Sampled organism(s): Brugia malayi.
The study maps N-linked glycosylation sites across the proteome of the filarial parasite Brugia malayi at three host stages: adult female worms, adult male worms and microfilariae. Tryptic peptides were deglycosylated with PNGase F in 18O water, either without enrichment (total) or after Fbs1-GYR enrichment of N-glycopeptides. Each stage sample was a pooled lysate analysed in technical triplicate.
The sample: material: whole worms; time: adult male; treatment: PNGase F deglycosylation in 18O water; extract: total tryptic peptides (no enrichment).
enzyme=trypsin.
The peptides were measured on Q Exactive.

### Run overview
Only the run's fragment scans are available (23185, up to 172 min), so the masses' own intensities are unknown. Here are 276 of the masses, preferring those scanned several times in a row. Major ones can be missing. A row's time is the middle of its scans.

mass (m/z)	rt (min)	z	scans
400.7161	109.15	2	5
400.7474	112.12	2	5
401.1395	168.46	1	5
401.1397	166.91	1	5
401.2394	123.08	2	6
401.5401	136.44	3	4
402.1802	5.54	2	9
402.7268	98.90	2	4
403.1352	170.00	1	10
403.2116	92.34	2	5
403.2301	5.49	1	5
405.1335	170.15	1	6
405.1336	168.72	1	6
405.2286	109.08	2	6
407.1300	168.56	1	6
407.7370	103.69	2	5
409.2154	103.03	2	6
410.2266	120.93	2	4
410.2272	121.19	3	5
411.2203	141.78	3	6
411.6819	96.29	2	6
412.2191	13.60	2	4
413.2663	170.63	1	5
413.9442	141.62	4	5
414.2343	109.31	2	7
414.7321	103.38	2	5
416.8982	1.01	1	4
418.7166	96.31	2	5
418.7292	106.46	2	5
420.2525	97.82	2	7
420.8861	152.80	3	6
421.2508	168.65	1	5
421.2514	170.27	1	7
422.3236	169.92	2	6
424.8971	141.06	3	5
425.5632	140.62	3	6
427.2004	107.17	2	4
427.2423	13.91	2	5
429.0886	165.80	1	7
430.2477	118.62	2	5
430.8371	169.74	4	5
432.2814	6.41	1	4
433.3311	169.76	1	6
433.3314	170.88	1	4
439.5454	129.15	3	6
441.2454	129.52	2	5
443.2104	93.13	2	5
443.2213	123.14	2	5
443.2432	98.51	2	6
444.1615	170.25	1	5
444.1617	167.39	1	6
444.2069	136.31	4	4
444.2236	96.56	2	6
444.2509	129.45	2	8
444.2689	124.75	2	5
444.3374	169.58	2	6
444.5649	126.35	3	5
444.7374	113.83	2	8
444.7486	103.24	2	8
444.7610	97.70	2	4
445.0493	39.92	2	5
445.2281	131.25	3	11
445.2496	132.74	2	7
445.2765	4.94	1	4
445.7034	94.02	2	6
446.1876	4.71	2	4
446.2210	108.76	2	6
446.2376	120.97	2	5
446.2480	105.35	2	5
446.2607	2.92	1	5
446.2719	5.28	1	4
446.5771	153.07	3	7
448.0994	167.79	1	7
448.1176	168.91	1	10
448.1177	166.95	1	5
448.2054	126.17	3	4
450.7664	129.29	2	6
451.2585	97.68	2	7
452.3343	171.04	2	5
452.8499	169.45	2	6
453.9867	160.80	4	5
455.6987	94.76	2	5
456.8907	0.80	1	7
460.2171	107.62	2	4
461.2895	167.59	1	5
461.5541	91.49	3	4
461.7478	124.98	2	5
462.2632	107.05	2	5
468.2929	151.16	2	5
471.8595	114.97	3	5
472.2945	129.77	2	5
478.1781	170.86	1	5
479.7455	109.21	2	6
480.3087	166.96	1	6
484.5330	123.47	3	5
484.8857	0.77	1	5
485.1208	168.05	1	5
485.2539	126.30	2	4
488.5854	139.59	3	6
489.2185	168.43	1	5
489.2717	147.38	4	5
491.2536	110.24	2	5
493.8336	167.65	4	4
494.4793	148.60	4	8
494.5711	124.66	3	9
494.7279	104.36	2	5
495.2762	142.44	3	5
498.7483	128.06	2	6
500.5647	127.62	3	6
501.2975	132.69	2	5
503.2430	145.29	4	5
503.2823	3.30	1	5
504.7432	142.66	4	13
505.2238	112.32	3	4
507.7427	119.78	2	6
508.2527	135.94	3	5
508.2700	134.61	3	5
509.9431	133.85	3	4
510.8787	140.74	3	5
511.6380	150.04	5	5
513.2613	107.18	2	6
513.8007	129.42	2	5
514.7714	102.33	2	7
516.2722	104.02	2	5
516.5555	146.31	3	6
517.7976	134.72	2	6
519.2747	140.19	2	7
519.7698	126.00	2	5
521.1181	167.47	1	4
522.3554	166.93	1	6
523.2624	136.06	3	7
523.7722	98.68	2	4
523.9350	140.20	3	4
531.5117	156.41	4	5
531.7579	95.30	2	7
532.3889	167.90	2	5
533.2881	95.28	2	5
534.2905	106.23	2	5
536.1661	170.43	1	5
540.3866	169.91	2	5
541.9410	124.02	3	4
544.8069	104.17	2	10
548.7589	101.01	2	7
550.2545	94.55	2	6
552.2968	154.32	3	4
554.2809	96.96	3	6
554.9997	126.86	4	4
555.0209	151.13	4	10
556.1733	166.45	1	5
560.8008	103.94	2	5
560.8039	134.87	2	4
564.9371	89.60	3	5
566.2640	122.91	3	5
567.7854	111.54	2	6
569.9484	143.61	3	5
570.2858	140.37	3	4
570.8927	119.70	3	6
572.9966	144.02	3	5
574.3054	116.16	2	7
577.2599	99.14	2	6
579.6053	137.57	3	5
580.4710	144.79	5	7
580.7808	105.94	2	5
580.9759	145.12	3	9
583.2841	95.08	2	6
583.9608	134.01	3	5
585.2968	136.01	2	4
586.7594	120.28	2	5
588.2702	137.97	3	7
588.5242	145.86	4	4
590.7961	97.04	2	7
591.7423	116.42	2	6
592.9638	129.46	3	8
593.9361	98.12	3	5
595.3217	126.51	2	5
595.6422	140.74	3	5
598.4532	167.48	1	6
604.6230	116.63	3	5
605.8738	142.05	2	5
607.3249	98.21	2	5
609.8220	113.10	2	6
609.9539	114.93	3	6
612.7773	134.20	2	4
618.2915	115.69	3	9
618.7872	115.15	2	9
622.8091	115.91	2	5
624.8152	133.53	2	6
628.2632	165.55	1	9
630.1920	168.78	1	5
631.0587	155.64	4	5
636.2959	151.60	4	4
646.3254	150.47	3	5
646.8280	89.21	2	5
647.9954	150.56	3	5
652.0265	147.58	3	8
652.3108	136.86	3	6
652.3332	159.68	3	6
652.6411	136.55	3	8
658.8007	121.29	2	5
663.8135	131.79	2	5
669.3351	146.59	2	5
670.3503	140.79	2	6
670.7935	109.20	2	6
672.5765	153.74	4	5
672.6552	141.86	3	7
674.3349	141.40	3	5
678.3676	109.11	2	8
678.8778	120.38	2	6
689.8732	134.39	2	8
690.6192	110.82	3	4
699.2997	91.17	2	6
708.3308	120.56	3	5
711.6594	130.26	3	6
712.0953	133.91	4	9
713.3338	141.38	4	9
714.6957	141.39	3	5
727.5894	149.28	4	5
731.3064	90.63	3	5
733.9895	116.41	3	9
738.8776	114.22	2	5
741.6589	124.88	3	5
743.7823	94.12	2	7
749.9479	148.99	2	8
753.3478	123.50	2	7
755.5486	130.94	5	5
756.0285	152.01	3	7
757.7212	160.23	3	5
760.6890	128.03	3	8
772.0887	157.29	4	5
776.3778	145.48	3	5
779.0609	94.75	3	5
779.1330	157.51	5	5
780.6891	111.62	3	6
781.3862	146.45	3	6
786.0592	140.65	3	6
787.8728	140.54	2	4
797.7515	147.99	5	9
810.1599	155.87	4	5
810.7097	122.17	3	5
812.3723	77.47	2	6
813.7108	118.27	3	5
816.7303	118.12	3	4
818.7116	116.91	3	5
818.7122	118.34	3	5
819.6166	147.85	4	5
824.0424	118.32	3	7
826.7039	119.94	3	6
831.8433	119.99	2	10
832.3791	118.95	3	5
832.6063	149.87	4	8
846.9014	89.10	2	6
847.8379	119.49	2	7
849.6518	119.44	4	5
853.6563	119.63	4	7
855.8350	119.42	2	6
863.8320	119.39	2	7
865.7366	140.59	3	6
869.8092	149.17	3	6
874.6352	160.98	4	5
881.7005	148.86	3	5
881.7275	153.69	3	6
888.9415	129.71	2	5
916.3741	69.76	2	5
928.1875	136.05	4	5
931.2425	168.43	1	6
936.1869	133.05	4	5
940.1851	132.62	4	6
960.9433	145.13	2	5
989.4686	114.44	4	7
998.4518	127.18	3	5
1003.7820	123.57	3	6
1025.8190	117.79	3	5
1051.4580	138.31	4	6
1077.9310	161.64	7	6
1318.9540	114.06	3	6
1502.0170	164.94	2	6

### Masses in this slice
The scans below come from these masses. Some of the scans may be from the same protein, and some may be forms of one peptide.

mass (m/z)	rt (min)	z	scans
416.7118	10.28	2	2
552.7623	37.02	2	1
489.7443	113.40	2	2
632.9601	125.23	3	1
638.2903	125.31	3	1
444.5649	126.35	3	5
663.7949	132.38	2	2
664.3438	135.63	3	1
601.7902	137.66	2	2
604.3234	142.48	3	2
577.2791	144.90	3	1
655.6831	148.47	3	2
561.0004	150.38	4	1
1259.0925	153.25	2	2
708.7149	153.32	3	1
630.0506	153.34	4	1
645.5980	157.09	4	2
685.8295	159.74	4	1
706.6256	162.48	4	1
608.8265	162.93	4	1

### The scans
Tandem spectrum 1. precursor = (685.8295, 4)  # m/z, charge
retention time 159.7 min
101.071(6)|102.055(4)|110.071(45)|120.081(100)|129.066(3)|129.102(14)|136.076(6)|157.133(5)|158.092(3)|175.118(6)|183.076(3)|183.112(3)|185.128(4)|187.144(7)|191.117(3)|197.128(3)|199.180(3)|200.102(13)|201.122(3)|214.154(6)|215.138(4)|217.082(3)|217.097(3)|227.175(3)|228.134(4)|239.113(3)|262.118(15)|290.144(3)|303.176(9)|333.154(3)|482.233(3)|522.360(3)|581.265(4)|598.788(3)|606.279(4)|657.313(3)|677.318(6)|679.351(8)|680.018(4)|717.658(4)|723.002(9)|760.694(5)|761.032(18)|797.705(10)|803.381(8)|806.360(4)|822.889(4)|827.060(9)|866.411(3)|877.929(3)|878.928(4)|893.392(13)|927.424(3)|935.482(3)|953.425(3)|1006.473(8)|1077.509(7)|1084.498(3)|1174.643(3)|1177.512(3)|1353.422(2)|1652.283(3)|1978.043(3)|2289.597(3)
Fragment assignments:
mz,ion
175.12,y1+
303.18,y2+
606.28,y5+
677.32,y6+
806.36,y7+
893.39,y8+
1006.47,y9+
1077.51,y10+
723.00,y20+++
760.69,y21+++
803.38,y22+++
827.06,y23+++
657.31,y24++++
262.12,b3+
333.15,b4+
158.09,y1-NH3+
598.79,y11-H2O++
157.13,internal AI-CO
183.11,internal SL-H2O
185.13,internal AI
199.18,internal IL-CO
200.10,internal AQ
201.12,internal SL
217.08,internal SE
227.18,internal IL
228.13,internal LN
101.07,Imm-Q
102.06,Imm-E
110.07,Imm-H
120.08,Imm-F
Leading candidate: GGFAQILNSEHGDSLHAISEASSEQR (90%)

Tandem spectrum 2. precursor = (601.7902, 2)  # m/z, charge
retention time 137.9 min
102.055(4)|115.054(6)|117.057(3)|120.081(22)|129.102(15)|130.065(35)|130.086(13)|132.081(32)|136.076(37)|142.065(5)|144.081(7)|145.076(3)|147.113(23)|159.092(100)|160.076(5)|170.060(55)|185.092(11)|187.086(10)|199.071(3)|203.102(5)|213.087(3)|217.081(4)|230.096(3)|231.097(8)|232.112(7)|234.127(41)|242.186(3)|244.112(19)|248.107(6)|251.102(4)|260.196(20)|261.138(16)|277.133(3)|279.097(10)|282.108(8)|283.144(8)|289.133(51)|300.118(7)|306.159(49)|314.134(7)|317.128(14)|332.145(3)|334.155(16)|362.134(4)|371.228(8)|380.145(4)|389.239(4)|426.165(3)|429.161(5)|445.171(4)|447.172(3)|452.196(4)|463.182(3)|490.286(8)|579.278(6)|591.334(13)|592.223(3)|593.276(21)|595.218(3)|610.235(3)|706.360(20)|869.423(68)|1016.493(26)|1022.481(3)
Fragment assignments:
mz,ion
147.11,y1+
260.20,y2+
389.24,y3+
490.29,y4+
591.33,y5+
706.36,y6+
869.42,y7+
1016.49,y8+
334.16,b2+
129.10,y1-H2O+
130.09,y1-NH3+
242.19,y2-H2O+
371.23,y3-H2O+
306.16,a2+
593.28,precursor-NH3++
185.09,internal TT-H2O
199.07,internal DT-H2O
203.10,internal TT
213.09,internal TE-H2O
217.08,internal DT
231.10,internal TE
251.10,internal YD-CO
279.10,internal YD
314.13,internal TTE-H2O
332.15,internal TTE
362.13,internal YDT-H2O
380.15,internal YDT
426.17,internal FYD
447.17,internal DTTE
102.06,Imm-E
120.08,Imm-F
136.08,Imm-Y
159.09,Imm-W
Leading candidate: WFYDTTELK (99%)

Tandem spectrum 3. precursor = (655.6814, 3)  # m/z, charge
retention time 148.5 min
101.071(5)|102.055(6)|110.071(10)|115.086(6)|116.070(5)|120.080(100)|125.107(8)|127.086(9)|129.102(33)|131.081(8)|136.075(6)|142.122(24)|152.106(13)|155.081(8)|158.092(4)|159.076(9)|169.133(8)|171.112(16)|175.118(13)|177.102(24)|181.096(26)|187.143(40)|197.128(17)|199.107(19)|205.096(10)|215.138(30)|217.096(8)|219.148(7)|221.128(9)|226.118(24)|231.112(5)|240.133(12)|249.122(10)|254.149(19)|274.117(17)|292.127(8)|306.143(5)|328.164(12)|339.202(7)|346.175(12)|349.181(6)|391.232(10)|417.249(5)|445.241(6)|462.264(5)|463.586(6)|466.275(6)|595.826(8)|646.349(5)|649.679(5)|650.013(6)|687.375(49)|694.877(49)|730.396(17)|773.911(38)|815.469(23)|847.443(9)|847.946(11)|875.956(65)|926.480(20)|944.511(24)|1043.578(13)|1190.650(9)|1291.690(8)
Fragment assignments:
mz,ion
175.12,y1+
349.18,y3+
462.26,y4+
687.38,y6+
815.47,y7+
944.51,y8+
1043.58,y9+
1190.65,y10+
595.83,y10++
1291.69,y11+
646.35,y11++
694.88,y12++
730.40,y13++
773.91,y14++
847.44,y15++
875.96,y16++
926.48,y17++
215.14,b2+
158.09,y1-NH3+
445.24,y4-NH3+
197.13,b2-H2O+
254.15,b3-H2O+
187.14,a2+
649.68,precursor-H2O+++
650.01,precursor-NH3+++
131.08,internal TG-CO
159.08,internal TG
171.11,internal PT-CO
177.10,internal GF-CO
181.10,internal PT-H2O
199.11,internal PT
205.10,internal GF
221.13,internal TF-CO
226.12,internal PQ
231.11,internal TF-H2O
249.12,internal TF
274.12,internal GFS-H2O
292.13,internal GFS
306.14,internal TGF
328.16,internal PTF-H2O
339.20,internal PQI
346.18,internal PTF
101.07,Imm-Q
102.06,Imm-E
120.08,Imm-F
847.95,y15++ iso1
Leading candidate: LTGFSAPTFVEKPQISSR (90%)

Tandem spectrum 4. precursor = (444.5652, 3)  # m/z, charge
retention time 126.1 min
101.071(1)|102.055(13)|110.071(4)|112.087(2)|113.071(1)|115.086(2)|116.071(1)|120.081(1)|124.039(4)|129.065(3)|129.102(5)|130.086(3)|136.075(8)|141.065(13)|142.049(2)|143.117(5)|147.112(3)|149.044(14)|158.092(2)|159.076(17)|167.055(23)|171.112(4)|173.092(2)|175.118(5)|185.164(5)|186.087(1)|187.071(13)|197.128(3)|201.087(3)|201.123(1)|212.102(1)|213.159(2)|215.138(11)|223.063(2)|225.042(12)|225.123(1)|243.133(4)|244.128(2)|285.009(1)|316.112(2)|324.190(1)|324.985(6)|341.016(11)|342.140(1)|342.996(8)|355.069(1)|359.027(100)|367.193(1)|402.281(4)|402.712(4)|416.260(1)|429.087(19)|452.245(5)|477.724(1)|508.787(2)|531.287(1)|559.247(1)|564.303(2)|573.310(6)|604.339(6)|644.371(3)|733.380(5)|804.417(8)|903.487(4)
Fragment assignments:
mz,ion
147.11,y1+
402.28,y3+
604.34,y5+
733.38,y6+
367.19,y6++
804.42,y7+
402.71,y7++
903.49,y8+
452.25,y8++
508.79,y9++
573.31,y10++
187.07,b2+
316.11,b3+
129.10,y1-H2O+
130.09,y1-NH3+
564.30,y10-H2O++
159.08,a2+
102.06,Imm-E
112.09,Imm-R-NH3
Leading candidate: GEEIVAESDRVK (99%)

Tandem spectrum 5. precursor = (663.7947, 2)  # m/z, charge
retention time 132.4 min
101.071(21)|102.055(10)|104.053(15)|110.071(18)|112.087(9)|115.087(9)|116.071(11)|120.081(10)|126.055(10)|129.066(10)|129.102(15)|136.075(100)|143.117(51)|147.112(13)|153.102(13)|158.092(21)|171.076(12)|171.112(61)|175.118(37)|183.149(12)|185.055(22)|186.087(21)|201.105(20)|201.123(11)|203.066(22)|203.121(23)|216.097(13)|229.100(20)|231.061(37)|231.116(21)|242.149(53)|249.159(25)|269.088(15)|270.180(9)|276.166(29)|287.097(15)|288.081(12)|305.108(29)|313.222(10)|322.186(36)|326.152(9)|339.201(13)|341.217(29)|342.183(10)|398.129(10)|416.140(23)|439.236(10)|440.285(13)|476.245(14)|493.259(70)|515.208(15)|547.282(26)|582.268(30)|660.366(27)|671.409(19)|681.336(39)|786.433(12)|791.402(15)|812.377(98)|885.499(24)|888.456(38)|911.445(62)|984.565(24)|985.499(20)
Fragment assignments:
mz,ion
175.12,y1+
322.19,y2+
582.27,y4+
681.34,y5+
812.38,y6+
911.45,y7+
231.06,b2+
288.08,b3+
416.14,b4+
515.21,b5+
158.09,y1-NH3+
398.13,b4-H2O+
203.07,a2+
101.07,Imm-Q
102.06,Imm-E
104.05,Imm-M
112.09,Imm-R-NH3
120.08,Imm-F
Leading candidate: DDGQVMVMEFR (99%)
Probably co-isolated: IYGNTSTYTPPMLAAETR (3+), giving y2+ 276.17, y4+ 476.25, y5+ 547.28, y6+ 660.37, y7+ 791.40, y8+ 888.46

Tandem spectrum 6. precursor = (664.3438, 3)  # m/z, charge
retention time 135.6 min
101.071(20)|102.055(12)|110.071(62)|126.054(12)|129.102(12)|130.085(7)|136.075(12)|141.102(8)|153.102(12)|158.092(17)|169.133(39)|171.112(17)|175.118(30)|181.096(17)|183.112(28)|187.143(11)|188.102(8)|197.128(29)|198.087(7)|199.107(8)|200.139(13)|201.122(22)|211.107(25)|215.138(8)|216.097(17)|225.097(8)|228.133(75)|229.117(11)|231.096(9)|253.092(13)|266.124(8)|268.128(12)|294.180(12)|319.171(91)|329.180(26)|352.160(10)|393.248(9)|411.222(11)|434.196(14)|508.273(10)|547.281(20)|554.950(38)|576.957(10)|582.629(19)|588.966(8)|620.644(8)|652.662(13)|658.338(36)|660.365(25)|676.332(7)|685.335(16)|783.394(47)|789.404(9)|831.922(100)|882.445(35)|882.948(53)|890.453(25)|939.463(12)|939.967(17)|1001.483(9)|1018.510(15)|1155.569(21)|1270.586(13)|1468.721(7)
Fragment assignments:
mz,ion
175.12,y1+
319.17,y3+
434.20,y4+
547.28,y5+
660.37,y6+
789.40,y7+
890.45,y8+
1018.51,y9+
1155.57,y10+
1270.59,y11+
685.34,y12++
1468.72,y13+
783.39,y14++
831.92,y15++
554.95,y15+++
882.45,y16++
939.46,y17++
228.13,b2+
329.18,b3+
158.09,y1-NH3+
1001.48,y9-NH3+
676.33,y12-H2O++
211.11,b2-NH3+
200.14,a2+
658.34,precursor-H2O+++
169.13,internal PV-CO
171.11,internal TP-CO
181.10,internal TP-H2O
188.10,internal NT-CO
197.13,internal PV
198.09,internal NT-H2O
199.11,internal TP
201.12,internal ID-CO
216.10,internal NT
225.10,internal DH-CO
229.12,internal ID
231.10,internal TE
253.09,internal DH
266.12,internal HQ
294.18,internal PPV
352.16,internal VDH
393.25,internal PPVV
411.22,internal PVVD
508.27,internal PPVVD
101.07,Imm-Q
102.06,Imm-E
110.07,Imm-H
882.95,y16++ iso1
939.97,y17++ iso1
Leading candidate: INTPPVVDHQTEIIDSGR (99%)

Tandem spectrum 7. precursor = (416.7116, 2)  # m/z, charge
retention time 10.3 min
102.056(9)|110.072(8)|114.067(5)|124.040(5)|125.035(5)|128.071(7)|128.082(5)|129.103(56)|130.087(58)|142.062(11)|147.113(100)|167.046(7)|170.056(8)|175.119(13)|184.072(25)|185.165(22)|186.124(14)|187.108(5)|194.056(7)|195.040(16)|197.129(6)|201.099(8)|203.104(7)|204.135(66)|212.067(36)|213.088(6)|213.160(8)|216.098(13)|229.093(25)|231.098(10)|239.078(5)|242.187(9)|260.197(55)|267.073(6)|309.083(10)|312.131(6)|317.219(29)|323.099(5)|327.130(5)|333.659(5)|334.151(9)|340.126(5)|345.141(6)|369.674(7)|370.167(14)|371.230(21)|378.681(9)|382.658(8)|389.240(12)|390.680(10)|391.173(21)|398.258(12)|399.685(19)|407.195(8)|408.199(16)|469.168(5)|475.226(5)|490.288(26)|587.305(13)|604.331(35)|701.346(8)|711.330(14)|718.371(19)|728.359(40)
Fragment assignments:
mz,ion
147.11,y1+
260.20,y2+
389.24,y3+
490.29,y4+
604.33,y5+
718.37,y6+
229.09,b2+
129.10,y1-H2O+
130.09,y1-NH3+
242.19,y2-H2O+
371.23,y3-H2O+
587.31,y5-NH3+
701.35,y6-NH3+
212.07,b2-NH3+
201.10,a2+
408.20,precursor-NH3++
203.10,internal TE-CO
213.09,internal TE-H2O
216.10,internal NT
231.10,internal TE
327.13,internal NTE-H2O
345.14,internal NTE
102.06,Imm-E
Leading candidate: NNNTEIK (99%)

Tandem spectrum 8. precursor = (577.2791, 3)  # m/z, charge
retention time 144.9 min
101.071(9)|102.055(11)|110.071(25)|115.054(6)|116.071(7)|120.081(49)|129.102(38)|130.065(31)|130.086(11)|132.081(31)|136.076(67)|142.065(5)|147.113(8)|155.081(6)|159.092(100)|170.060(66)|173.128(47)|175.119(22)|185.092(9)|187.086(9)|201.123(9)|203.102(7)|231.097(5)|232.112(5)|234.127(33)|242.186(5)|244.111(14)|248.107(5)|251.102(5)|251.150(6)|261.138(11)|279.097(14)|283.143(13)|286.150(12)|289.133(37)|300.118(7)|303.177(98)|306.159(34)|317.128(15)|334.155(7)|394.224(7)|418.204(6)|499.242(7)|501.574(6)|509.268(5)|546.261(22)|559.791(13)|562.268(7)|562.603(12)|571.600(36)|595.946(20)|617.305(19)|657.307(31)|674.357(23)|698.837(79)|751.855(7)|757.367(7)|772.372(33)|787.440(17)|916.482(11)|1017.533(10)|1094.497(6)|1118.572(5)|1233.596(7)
Against scan 2, the neutral mass is about 527.25 Da heavier. The peaks in common include scan 2's b2+. Shifted by that mass: that scan's y1+ to 674.36 (y5+ here), y2+ to 787.44 (y6+ here), y3+ to 916.48 (y7+ here), y4+ to 1017.53 (y8+ here), y5+ to 1118.57 (y9+ here).
Fragment assignments:
mz,ion
175.12,y1+
303.18,y2+
418.20,y3+
546.26,y4+
674.36,y5+
787.44,y6+
394.22,y6++
916.48,y7+
1017.53,y8+
509.27,y8++
1118.57,y9+
559.79,y9++
1233.60,y10+
617.31,y10++
698.84,y11++
772.37,y12++
334.16,b2+
286.15,y2-NH3+
306.16,a2+
571.60,precursor-NH3+++
185.09,internal TT-H2O
203.10,internal TT
231.10,internal TE
242.19,internal LK
251.10,internal YD-CO
279.10,internal YD
101.07,Imm-Q
102.06,Imm-E
120.08,Imm-F
136.08,Imm-Y
159.09,Imm-W
Leading candidate: WFYDTTELKQDQR (99%)

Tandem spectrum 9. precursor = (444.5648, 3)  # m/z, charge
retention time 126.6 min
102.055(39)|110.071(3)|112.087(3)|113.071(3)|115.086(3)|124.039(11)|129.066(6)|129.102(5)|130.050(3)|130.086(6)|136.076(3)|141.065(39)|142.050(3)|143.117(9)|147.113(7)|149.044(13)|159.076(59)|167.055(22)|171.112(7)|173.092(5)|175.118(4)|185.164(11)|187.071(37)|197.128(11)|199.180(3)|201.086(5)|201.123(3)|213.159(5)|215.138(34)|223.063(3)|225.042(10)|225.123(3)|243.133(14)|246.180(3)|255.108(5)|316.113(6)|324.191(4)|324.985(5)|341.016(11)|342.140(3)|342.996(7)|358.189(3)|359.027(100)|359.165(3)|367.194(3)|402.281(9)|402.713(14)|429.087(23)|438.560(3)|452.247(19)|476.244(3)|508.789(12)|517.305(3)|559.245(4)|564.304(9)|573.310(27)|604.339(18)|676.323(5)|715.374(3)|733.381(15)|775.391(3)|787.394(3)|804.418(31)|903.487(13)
Same precursor as scan 4. Shared peaks include scan 4's y6+, y6++, y7+, y7++, y8+, y8++, y9++ and y10++.
Fragment assignments:
mz,ion
147.11,y1+
246.18,y2+
402.28,y3+
517.31,y4+
604.34,y5+
733.38,y6+
367.19,y6++
804.42,y7+
402.71,y7++
903.49,y8+
452.25,y8++
508.79,y9++
573.31,y10++
187.07,b2+
316.11,b3+
129.10,y1-H2O+
130.09,y1-NH3+
715.37,y6-H2O+
358.19,y6-H2O++
787.39,y7-NH3+
564.30,y10-H2O++
159.08,a2+
438.56,precursor-H2O+++
359.17,internal SDR
102.06,Imm-E
112.09,Imm-R-NH3
Leading candidate: GEEIVAESDRVK (99%)

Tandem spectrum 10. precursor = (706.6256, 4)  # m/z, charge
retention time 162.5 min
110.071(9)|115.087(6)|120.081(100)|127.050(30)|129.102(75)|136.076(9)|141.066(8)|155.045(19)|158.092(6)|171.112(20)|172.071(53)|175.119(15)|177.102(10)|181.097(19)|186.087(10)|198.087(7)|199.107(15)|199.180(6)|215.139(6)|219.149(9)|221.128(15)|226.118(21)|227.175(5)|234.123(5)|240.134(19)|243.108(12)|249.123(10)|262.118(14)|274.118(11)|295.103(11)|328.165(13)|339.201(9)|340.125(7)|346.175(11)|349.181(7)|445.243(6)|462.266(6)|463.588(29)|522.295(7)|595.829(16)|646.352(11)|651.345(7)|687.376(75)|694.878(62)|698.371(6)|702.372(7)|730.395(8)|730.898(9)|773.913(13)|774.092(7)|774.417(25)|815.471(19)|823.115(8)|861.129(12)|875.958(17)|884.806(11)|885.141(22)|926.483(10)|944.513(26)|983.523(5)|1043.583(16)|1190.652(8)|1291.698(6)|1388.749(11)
Compared with scan 3, the neutral mass is about 858.45 Da heavier. The peaks in common include that scan's y10++, y11+, y11++, y12++, y13++, y14++, y16++ and y17++.
Fragment assignments:
mz,ion
175.12,y1+
349.18,y3+
462.27,y4+
687.38,y6+
815.47,y7+
944.51,y8+
1043.58,y9+
522.30,y9++
1190.65,y10+
595.83,y10++
1291.70,y11+
646.35,y11++
1388.75,y12+
694.88,y12++
463.59,y12+++
730.40,y13++
773.91,y14++
875.96,y16++
926.48,y17++
774.09,y21+++
823.12,y22+++
861.13,y23+++
884.81,y24+++
172.07,b2+
243.11,b3+
158.09,y1-NH3+
445.24,y4-NH3+
155.05,b2-NH3+
340.13,b4-NH3+
702.37,precursor-NH3++++
171.11,internal PT-CO
181.10,internal PT-H2O
186.09,internal NA
199.11,internal PT
215.14,internal LT
221.13,internal TF-CO
226.12,internal PQ
234.12,internal NF-CO
249.12,internal TF
262.12,internal NF
328.17,internal PTF-H2O
339.20,internal PQI
346.18,internal PTF
120.08,Imm-F
730.90,y13++ iso1
885.14,y24+++ iso1
Leading candidate: GNANFNLKLTGFSAPTFVEKPQISSR (99%)

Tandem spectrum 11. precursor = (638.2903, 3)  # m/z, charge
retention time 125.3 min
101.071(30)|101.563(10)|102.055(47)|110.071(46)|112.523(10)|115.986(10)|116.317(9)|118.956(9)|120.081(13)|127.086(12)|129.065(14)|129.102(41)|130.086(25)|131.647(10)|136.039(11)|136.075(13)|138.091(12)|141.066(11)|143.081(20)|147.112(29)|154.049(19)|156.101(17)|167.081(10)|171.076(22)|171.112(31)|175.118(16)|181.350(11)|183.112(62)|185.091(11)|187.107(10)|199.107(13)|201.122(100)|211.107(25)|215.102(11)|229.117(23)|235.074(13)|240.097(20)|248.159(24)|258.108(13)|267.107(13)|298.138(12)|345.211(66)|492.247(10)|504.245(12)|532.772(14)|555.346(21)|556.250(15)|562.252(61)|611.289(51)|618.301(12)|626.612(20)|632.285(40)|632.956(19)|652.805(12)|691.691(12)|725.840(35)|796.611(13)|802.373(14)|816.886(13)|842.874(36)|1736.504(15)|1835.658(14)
Fragment assignments:
mz,ion
147.11,y1+
248.16,y2+
345.21,y3+
555.35,y5+
532.77,y9++
725.84,y12++
842.87,y14++
562.25,y14+++
229.12,b2+
129.10,y1-H2O+
130.09,y1-NH3+
652.81,y11-NH3++
211.11,b2-H2O+
298.14,b3-H2O+
102.06,a1+
201.12,a2+
632.29,precursor-H2O+++
171.11,internal PT-CO
187.11,internal VS
199.11,internal PT
235.07,internal SM[Oxidation]
240.10,internal EQ-H2O
258.11,internal EQ
267.11,internal EH
101.07,Imm-Q
110.07,Imm-H
Leading candidate: EVSM[Oxidation]EQENEHEPIPTK (90%)

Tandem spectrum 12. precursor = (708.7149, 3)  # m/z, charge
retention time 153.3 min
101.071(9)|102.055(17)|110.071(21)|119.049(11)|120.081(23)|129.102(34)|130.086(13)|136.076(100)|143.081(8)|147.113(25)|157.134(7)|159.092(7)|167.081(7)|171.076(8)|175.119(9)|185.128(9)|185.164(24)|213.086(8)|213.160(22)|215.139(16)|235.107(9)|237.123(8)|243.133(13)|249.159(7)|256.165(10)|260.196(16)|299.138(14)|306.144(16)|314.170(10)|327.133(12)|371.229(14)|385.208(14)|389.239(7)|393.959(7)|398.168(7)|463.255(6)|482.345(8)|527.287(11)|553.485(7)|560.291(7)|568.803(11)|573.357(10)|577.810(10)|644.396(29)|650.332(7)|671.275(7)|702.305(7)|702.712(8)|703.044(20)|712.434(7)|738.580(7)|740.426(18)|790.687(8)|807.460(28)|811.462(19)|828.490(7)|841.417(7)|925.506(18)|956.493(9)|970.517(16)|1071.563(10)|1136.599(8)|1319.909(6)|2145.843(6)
Fragment assignments:
mz,ion
147.11,y1+
260.20,y2+
389.24,y3+
573.36,y5+
644.40,y6+
807.46,y7+
970.52,y8+
1071.56,y9+
956.49,y16++
213.16,b2+
482.35,b4+
740.43,b6+
811.46,b7+
925.51,b8+
463.26,b8++
527.29,b9++
577.81,b10++
129.10,y1-H2O+
130.09,y1-NH3+
371.23,y3-H2O+
1136.60,b10-H2O+
568.80,b10-H2O++
650.33,b11-H2O++
185.16,a2+
712.43,a6+
702.71,precursor-H2O+++
703.04,precursor-NH3+++
143.08,internal AA
157.13,internal AL-CO
185.13,internal AL
215.14,internal LE-CO
235.11,internal YA
243.13,internal LE
256.17,internal AAL
299.14,internal YY-CO
306.14,internal YAA
314.17,internal ALE
327.13,internal YY
385.21,internal AALE
398.17,internal YYA
101.07,Imm-Q
102.06,Imm-E
136.08,Imm-Y
Leading candidate: IVLREEANQTYYAALEIK (99%)

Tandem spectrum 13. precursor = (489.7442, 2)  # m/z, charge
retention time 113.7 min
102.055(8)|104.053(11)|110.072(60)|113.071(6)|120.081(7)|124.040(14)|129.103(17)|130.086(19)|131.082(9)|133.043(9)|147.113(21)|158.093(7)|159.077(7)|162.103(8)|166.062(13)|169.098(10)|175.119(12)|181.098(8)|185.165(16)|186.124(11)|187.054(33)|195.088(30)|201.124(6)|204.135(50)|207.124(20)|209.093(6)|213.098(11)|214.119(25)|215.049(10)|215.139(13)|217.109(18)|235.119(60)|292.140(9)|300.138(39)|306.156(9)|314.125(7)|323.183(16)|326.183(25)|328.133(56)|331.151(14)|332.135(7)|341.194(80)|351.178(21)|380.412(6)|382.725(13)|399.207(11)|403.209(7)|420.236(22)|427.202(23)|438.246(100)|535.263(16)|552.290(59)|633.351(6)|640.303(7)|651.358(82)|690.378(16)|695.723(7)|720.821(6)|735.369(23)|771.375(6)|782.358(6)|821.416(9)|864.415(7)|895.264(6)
Fragment assignments:
mz,ion
147.11,y1+
204.14,y2+
341.19,y3+
438.25,y4+
552.29,y5+
651.36,y6+
326.18,y6++
382.73,y7++
215.05,b2+
328.13,b3+
427.20,b4+
129.10,y1-H2O+
130.09,y1-NH3+
186.12,y2-H2O+
323.18,y3-H2O+
420.24,y4-H2O+
535.26,y5-NH3+
187.05,a2+
300.14,a3+
399.21,a4+
195.09,internal HG
207.12,internal PH-CO
214.12,internal VN
235.12,internal PH
292.14,internal PHG
110.07,Imm-H
Leading candidate: C[Pyro-carbamidomethyl]AIVNPHGK (75%); alternatively something unlisted (25%)

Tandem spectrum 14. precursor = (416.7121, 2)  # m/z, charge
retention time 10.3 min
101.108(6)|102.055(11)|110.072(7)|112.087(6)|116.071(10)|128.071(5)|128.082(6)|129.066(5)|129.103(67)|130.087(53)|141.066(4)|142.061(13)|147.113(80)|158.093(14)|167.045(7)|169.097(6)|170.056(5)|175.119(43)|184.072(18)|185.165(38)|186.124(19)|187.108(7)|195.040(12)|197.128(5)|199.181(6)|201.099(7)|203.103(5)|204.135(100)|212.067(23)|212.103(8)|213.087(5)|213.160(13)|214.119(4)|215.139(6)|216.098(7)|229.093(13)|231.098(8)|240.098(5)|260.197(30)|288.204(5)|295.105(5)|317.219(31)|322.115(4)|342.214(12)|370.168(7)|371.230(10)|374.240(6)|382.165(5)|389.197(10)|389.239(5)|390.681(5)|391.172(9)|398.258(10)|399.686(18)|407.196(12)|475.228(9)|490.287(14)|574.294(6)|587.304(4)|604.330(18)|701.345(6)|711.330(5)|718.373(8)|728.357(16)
Same precursor as scan 7 and at about the same time. The peaks in common include scan 7's b2+, y1+, y2+, y3+, y4+, y5+ and y6+.
Fragment assignments:
mz,ion
147.11,y1+
260.20,y2+
389.24,y3+
490.29,y4+
604.33,y5+
718.37,y6+
229.09,b2+
129.10,y1-H2O+
130.09,y1-NH3+
371.23,y3-H2O+
587.30,y5-NH3+
701.35,y6-NH3+
212.07,b2-NH3+
201.10,a2+
101.11,Imm-K
102.06,Imm-E
Leading candidate: NNNTEIK (99%)

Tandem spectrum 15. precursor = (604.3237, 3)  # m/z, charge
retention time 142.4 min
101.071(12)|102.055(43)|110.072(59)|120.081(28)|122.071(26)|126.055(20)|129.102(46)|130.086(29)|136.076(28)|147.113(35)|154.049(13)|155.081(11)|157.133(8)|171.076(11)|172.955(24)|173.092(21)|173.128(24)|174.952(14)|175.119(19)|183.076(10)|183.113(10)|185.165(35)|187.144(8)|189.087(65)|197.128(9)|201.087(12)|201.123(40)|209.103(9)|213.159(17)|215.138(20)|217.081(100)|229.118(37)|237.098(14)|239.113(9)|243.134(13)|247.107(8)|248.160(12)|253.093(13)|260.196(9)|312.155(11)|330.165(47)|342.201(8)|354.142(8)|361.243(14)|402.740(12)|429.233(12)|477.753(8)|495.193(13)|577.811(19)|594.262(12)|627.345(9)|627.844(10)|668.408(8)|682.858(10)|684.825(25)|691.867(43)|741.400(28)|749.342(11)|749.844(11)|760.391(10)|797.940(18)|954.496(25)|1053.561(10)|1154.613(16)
Fragment assignments:
mz,ion
147.11,y1+
248.16,y2+
361.24,y3+
668.41,y6+
954.50,y9+
477.75,y9++
1053.56,y10+
1154.61,y11+
577.81,y11++
627.35,y12++
691.87,y13++
741.40,y14++
797.94,y15++
217.08,b2+
330.17,b3+
429.23,b4+
129.10,y1-H2O+
130.09,y1-NH3+
682.86,y13-H2O++
312.16,b3-H2O+
189.09,a2+
173.13,internal VT-CO
183.11,internal VT-H2O
185.17,internal LV-CO
187.14,internal LT-CO
197.13,internal LT-H2O
201.12,internal VT
209.10,internal HA
213.16,internal LV
215.14,internal LT
229.12,internal VE
243.13,internal EL
253.09,internal DH
342.20,internal ELV
102.06,Imm-E
110.07,Imm-H
627.84,y12++ iso1
Leading candidate: SELVEVTVGNDHAVLTK (99%)

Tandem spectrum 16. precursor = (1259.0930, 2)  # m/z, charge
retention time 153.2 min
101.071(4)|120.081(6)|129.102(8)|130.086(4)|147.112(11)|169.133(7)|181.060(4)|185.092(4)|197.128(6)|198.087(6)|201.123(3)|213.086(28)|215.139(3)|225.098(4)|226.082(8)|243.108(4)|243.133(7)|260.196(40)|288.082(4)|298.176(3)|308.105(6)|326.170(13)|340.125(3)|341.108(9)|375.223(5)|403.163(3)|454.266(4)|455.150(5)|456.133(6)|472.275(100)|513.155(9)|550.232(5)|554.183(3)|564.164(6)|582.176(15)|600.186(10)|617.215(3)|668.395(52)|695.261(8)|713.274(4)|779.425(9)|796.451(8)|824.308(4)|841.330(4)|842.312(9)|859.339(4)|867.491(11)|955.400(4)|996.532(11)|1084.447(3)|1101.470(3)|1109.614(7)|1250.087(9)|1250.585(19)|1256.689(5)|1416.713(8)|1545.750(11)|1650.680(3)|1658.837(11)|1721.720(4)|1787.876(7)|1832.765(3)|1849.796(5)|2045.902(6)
Fragment assignments:
mz,ion
147.11,y1+
260.20,y2+
375.22,y3+
472.28,y4+
668.40,y6+
796.45,y7+
867.49,y8+
996.53,y9+
1109.61,y10+
1256.69,y11+
1416.71,y12+
1545.75,y13+
1658.84,y14+
1787.88,y15+
243.11,b2+
617.22,b6+
859.34,b8+
1101.47,b10+
1650.68,b14+
1721.72,b15+
1849.80,b16+
2045.90,b18+
129.10,y1-H2O+
130.09,y1-NH3+
454.27,y4-H2O+
779.43,y7-NH3+
225.10,b2-H2O+
226.08,b2-NH3+
340.13,b3-H2O+
341.11,b3-NH3+
455.15,b4-H2O+
456.13,b4-NH3+
513.16,b5-NH3+
600.19,b6-NH3+
713.27,b7-NH3+
841.33,b8-H2O+
842.31,b8-NH3+
955.40,b9-NH3+
1084.45,b10-NH3+
1832.77,b16-NH3+
101.07,a1+
1250.09,precursor-H2O++
1250.59,precursor-NH3++
169.13,internal PV-CO
185.09,internal PD-CO
197.13,internal PV
201.12,internal SL
213.09,internal PD
215.14,internal LE-CO
243.13,internal LE
288.08,internal DDG
308.11,internal C[Carbamidomethyl]F
326.17,internal PDI
403.16,internal LEC[Carbamidomethyl]
550.23,internal LEC[Carbamidomethyl]F
120.08,Imm-F
Leading candidate: QNDDGSLELEC[Carbamidomethyl]FLEAQPVPDIK (99%)

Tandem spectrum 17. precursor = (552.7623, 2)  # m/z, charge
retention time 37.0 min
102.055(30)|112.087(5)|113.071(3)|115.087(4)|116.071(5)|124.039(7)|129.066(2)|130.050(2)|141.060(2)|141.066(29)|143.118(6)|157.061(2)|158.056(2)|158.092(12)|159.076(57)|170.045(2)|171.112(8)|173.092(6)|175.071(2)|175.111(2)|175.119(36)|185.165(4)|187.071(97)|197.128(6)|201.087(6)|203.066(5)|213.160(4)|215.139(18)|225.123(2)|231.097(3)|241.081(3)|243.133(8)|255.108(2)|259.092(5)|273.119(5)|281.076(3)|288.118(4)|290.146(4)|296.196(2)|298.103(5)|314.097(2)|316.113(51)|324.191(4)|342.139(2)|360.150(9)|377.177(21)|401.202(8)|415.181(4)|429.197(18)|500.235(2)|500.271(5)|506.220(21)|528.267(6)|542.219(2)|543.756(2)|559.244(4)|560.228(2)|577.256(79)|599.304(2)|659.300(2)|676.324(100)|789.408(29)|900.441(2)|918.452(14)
Compared with scan 9, the neutral mass is about 227.16 Da lighter. Recurring here: that scan's b2+ and b3+. Shifted by that mass: scan 9's y3+ to 175.12 (y1+ here), y4+ to 290.15 (y2+ here), y5+ to 377.18 (y3+ here), y6+ to 506.22 (y4+ here), y7+ to 577.26 (y5+ here).
Fragment assignments:
mz,ion
175.12,y1+
290.15,y2+
377.18,y3+
506.22,y4+
577.26,y5+
676.32,y6+
789.41,y7+
918.45,y8+
187.07,b2+
316.11,b3+
429.20,b4+
528.27,b5+
599.30,b6+
158.09,y1-NH3+
273.12,y2-NH3+
360.15,y3-NH3+
559.24,y5-H2O+
560.23,y5-NH3+
659.30,y6-NH3+
900.44,y8-H2O+
298.10,b3-H2O+
159.08,a2+
288.12,a3+
401.20,a4+
500.27,a5+
543.76,precursor-H2O++
143.12,internal VA-CO
171.11,internal VA
173.09,internal AE-CO
175.07,internal SD-CO
185.17,internal IV-CO
201.09,internal AE
203.07,internal SD
213.16,internal IV
215.14,internal EI-CO
225.12,internal EI-H2O
231.10,internal EE-CO
241.08,internal EE-H2O
243.13,internal EI
259.09,internal EE
102.06,Imm-E
112.09,Imm-R-NH3
Leading candidate: GEEIVAESDR (99%)

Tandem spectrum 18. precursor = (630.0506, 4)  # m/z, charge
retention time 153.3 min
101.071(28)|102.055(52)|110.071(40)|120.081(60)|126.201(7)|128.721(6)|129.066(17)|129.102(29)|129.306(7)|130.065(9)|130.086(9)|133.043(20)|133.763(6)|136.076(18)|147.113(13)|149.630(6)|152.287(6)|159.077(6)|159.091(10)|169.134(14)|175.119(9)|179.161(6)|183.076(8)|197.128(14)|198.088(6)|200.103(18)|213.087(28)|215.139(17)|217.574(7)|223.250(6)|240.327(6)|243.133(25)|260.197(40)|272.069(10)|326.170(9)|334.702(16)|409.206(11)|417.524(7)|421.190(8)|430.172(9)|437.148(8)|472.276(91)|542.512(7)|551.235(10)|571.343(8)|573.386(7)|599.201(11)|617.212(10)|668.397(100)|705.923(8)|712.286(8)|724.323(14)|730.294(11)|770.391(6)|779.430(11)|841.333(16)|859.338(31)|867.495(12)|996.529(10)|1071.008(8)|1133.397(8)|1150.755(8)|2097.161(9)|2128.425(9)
The same neutral mass as scan 16, in a different charge state and at about the same time. Shared peaks include scan 16's b6+, b8+, y1+, y2+, y4+, y6+, y8+ and y9+.
Fragment assignments:
mz,ion
147.11,y1+
260.20,y2+
472.28,y4+
571.34,y5+
668.40,y6+
334.70,y6++
867.50,y8+
996.53,y9+
617.21,b6+
730.29,b7+
859.34,b8+
129.10,y1-H2O+
130.09,y1-NH3+
779.43,y7-NH3+
599.20,b6-H2O+
712.29,b7-H2O+
841.33,b8-H2O+
101.07,a1+
169.13,internal PV-CO
197.13,internal PV
200.10,internal AQ
213.09,internal PD
215.14,internal LE-CO
243.13,internal LE
326.17,internal PDI
409.21,internal PVPD
421.19,internal C[Carbamidomethyl]FL
437.15,internal EC[Carbamidomethyl]F
102.06,Imm-E
120.08,Imm-F
133.04,Imm-C(cam)
Leading candidate: QNDDGSLELEC[Carbamidomethyl]FLEAQPVPDIK (90%)

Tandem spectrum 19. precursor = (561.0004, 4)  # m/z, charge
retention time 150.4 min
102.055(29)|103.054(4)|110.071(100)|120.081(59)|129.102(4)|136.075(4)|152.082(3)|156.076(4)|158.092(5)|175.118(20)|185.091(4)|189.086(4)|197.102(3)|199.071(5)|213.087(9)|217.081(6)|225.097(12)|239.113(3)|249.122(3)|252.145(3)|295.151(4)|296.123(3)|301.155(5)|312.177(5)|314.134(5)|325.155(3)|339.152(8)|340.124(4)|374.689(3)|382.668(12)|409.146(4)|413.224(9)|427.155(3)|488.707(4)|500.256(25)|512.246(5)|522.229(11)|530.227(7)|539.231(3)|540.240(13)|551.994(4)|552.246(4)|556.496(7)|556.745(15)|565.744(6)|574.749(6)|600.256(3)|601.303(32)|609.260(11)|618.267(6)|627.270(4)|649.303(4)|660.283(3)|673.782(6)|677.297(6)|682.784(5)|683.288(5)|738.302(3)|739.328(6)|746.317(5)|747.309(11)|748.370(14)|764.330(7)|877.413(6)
Fragment assignments:
mz,ion
175.12,y1+
312.18,y2+
413.22,y3+
500.26,y4+
601.30,y5+
301.16,y5++
748.37,y6+
374.69,y6++
877.41,y7+
739.33,y13++
522.23,y14+++
225.10,b2+
340.12,b3+
427.16,b4+
540.24,b5+
677.30,b6+
339.15,b6++
764.33,b7+
382.67,b7++
488.71,b9++
539.23,b10++
574.75,b11++
618.27,b12++
682.78,b13++
747.31,b14++
158.09,y1-NH3+
295.15,y2-NH3+
409.15,b4-H2O+
746.32,b7-H2O+
530.23,b10-H2O++
565.74,b11-H2O++
609.26,b12-H2O++
673.78,b13-H2O++
738.30,b14-H2O++
197.10,a2+
512.25,a5+
649.30,a6+
556.50,precursor-H2O++++
556.75,precursor-NH3++++
185.09,internal SP
189.09,internal TS
199.07,internal DT-H2O
213.09,internal PD
217.08,internal DT
239.11,internal TH
249.12,internal FT
296.12,internal PDT-H2O
314.13,internal PDT
102.06,Imm-E
110.07,Imm-H
120.08,Imm-F
683.29,b13++ iso1
Leading candidate: HSDSLHSPDTASEEFTSTHR (99%)

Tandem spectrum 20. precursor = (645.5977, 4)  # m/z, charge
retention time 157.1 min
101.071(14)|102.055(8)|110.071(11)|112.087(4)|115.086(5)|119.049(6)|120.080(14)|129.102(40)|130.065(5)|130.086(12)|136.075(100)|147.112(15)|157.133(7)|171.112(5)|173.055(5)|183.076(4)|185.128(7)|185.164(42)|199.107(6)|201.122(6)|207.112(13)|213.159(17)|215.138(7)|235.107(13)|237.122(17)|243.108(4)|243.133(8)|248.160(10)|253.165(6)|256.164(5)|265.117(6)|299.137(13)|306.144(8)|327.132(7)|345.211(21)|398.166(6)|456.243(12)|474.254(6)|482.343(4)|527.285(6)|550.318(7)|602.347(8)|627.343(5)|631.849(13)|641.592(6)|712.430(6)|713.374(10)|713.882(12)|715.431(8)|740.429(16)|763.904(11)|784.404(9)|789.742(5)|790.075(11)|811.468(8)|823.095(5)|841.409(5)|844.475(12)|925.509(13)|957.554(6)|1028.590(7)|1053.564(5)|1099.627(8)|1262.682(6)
Compared with scan 12, this peptide measures about 455.24 Da heavier. Shared peaks include scan 12's b2+, b4+, b6+, b7+, b8+, b9++ and y1+. Moved by the same mass: that scan's y2+ to 715.43 (y6+ here), y3+ to 844.48 (y7+ here), y5+ to 1028.59 (y9+ here), y6+ to 1099.63 (y10+ here), y7+ to 1262.68 (y11+ here).
Fragment assignments:
mz,ion
147.11,y1+
248.16,y2+
345.21,y3+
474.25,y4+
602.35,y5+
715.43,y6+
844.48,y7+
957.55,y8+
1028.59,y9+
1099.63,y10+
550.32,y10++
1262.68,y11+
631.85,y11++
713.37,y12++
763.90,y13++
789.74,y20+++
213.16,b2+
482.34,b4+
740.43,b6+
811.47,b7+
925.51,b8+
1053.56,b9+
527.29,b9++
129.10,y1-H2O+
130.09,y1-NH3+
456.24,y4-H2O+
185.16,a2+
712.43,a6+
157.13,internal AL-CO
171.11,internal PT-CO
185.13,internal AL
199.11,internal PT
207.11,internal YA-CO
215.14,internal LE-CO
235.11,internal YA
237.12,internal TY-CO
243.11,internal NQ
243.13,internal LE
256.16,internal AAL
265.12,internal TY
299.14,internal YY-CO
306.14,internal YAA
327.13,internal YY
398.17,internal YYA
101.07,Imm-Q
102.06,Imm-E
112.09,Imm-R-NH3
136.08,Imm-Y
713.88,y12++ iso1
790.08,y20+++ iso1
Leading candidate: IVLREEANQTYYAALEIKEPTK (99%)

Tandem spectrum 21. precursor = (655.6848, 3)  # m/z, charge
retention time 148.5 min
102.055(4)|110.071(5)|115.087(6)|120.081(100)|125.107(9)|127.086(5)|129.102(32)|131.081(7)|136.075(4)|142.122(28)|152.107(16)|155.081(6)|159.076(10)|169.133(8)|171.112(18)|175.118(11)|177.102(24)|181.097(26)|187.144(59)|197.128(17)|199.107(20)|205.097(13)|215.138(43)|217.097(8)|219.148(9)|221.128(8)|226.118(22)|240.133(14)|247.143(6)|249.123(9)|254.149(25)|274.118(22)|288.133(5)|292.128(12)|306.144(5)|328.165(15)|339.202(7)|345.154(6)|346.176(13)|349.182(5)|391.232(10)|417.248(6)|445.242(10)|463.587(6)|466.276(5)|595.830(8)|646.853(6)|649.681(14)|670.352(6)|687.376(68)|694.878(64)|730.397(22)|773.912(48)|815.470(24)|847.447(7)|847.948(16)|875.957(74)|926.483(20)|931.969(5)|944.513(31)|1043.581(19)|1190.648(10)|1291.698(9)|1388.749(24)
Same precursor as scan 3 and at about the same time. Shared peaks include that scan's y10++, y11+, y12++, y13++, y14++, y15++, y16++ and y17++.
Fragment assignments:
mz,ion
175.12,y1+
349.18,y3+
687.38,y6+
815.47,y7+
944.51,y8+
1043.58,y9+
1190.65,y10+
595.83,y10++
1291.70,y11+
1388.75,y12+
694.88,y12++
730.40,y13++
773.91,y14++
847.45,y15++
875.96,y16++
926.48,y17++
215.14,b2+
445.24,y4-NH3+
670.35,y6-NH3+
197.13,b2-H2O+
254.15,b3-H2O+
187.14,a2+
649.68,precursor-H2O+++
131.08,internal TG-CO
159.08,internal TG
171.11,internal PT-CO
177.10,internal GF-CO
181.10,internal PT-H2O
199.11,internal PT
205.10,internal GF
219.15,internal FV-CO
221.13,internal TF-CO
226.12,internal PQ
247.14,internal FV
249.12,internal TF
274.12,internal GFS-H2O
288.13,internal TGF-H2O
292.13,internal GFS
306.14,internal TGF
328.17,internal PTF-H2O
339.20,internal PQI
346.18,internal PTF
102.06,Imm-E
120.08,Imm-F
Leading candidate: LTGFSAPTFVEKPQISSR (99%)

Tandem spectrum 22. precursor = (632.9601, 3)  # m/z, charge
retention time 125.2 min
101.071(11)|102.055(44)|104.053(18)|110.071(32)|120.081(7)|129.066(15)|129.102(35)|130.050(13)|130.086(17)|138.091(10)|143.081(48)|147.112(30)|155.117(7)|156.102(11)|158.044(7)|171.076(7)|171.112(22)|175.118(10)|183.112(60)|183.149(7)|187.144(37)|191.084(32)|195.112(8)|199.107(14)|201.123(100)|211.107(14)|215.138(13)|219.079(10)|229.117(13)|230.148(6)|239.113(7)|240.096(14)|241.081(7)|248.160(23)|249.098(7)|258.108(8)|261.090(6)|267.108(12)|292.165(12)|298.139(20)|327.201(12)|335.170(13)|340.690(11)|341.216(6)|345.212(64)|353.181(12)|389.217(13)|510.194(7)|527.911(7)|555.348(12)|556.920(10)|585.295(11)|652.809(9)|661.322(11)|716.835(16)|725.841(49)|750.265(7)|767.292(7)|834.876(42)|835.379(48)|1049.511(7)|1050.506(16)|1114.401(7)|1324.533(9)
Relative to scan 11, this peptide measures about 15.99 Da lighter. The peaks in common include scan 11's b2+, y1+, y2+, y3+, y5+ and y12++. Shifted by that mass, divided by the ion's charge: scan 11's y14++ to 834.88, y14+++ to 556.92.
Fragment assignments:
mz,ion
147.11,y1+
248.16,y2+
345.21,y3+
555.35,y5+
661.32,y11++
725.84,y12++
527.91,y13+++
834.88,y14++
556.92,y14+++
229.12,b2+
129.10,y1-H2O+
130.09,y1-NH3+
230.15,y2-H2O+
327.20,y3-H2O+
652.81,y11-NH3++
716.84,y12-H2O++
211.11,b2-H2O+
298.14,b3-H2O+
102.06,a1+
201.12,a2+
171.11,internal PT-CO
191.08,internal SM-CO
199.11,internal PT
219.08,internal SM
239.11,internal EH-CO
240.10,internal EQ-H2O
249.10,internal EH-H2O
258.11,internal EQ
261.09,internal ME
267.11,internal EH
510.19,internal ENEH
101.07,Imm-Q
104.05,Imm-M
110.07,Imm-H
835.38,y14++ iso1
Leading candidate: EVSMEQENEHEPIPTK (90%)

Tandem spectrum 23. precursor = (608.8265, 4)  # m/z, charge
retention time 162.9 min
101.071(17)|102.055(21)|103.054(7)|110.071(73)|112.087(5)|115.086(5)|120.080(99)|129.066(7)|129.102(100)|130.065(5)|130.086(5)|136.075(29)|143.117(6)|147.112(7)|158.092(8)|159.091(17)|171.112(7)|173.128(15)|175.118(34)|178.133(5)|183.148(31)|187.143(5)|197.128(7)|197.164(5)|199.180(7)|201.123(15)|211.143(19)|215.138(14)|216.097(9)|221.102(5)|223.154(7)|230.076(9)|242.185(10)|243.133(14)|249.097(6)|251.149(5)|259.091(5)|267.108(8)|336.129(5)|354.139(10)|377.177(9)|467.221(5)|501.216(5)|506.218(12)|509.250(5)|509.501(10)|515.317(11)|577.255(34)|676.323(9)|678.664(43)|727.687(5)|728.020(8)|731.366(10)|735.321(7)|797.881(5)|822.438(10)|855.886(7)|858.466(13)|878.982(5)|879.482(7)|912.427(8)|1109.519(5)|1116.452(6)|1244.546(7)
Relative to scan 17, this peptide measures about 1327.77 Da heavier. The peaks in common include that scan's y1+, y3+, y4+, y5+ and y6+.
Fragment assignments:
mz,ion
175.12,y1+
377.18,y3+
506.22,y4+
577.26,y5+
676.32,y6+
201.12,b2+
822.44,b14++
878.98,b15++
158.09,y1-NH3+
173.13,a2+
101.07,Imm-Q
102.06,Imm-E
112.09,Imm-R-NH3
120.08,Imm-F
159.09,Imm-W
879.48,b15++ iso1
Leading candidate: SILKPTFVWQKGEEIVAESDR (90%)

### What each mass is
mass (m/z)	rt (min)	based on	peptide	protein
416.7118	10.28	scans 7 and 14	NNNTEIK	Bm11058 (A0A0K0IQH3)
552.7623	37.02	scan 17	GEEIVAESDR	bma-dim-1
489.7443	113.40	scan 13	C[Pyro-carbamidomethyl]AIVNPHGK (uncertain)	bma-dim-1, if the peptide is right
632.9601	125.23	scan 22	EVSMEQENEHEPIPTK	Bm11058 (A0A0K0IQH3)
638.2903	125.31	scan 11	EVSM[Oxidation]EQENEHEPIPTK	Bm11058 (A0A0K0IQH3)
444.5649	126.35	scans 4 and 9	GEEIVAESDRVK	bma-dim-1
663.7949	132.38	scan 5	DDGQVMVMEFR	bma-dim-1
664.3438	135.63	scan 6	INTPPVVDHQTEIIDSGR	Bm11058 (A0A0K0IQH3)
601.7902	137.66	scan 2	WFYDTTELK	bma-dim-1
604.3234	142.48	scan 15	SELVEVTVGNDHAVLTK	Bm11058 (A0A0K0IQH3)
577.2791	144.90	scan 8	WFYDTTELKQDQR	bma-dim-1
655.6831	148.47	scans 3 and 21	LTGFSAPTFVEKPQISSR	bma-dim-1
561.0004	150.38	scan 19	HSDSLHSPDTASEEFTSTHR	Bm11058 (A0A0K0IQH3)
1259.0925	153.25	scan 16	QNDDGSLELEC[Carbamidomethyl]FLEAQPVPDIK	bma-dim-1
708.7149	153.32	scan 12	IVLREEANQTYYAALEIK	bma-dim-1
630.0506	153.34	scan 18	QNDDGSLELEC[Carbamidomethyl]FLEAQPVPDIK	bma-dim-1
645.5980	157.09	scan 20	IVLREEANQTYYAALEIKEPTK	bma-dim-1
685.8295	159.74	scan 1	GGFAQILNSEHGDSLHAISEASSEQR	Bma-attf-2
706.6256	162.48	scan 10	GNANFNLKLTGFSAPTFVEKPQISSR	bma-dim-1
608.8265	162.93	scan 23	SILKPTFVWQKGEEIVAESDR	bma-dim-1

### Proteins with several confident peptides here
- Scans 2, 3, 4, 5, 8, 9, 10, 12, 16, 17, 18, 20, 21 and 23: 11 peptides of BMA-DIM-1 (bma-dim-1, A0A0K0J5A2). These scans cover residues 17-51, 92-128 and 131-175 of its 321 residues. Scan 13 may belong here too.
- Scans 6, 7, 11, 14, 15, 19 and 22: 5 peptides of Bm11058 (Bm11058, A0A0K0IQH3). These scans cover residues 130-207 of its 269 residues.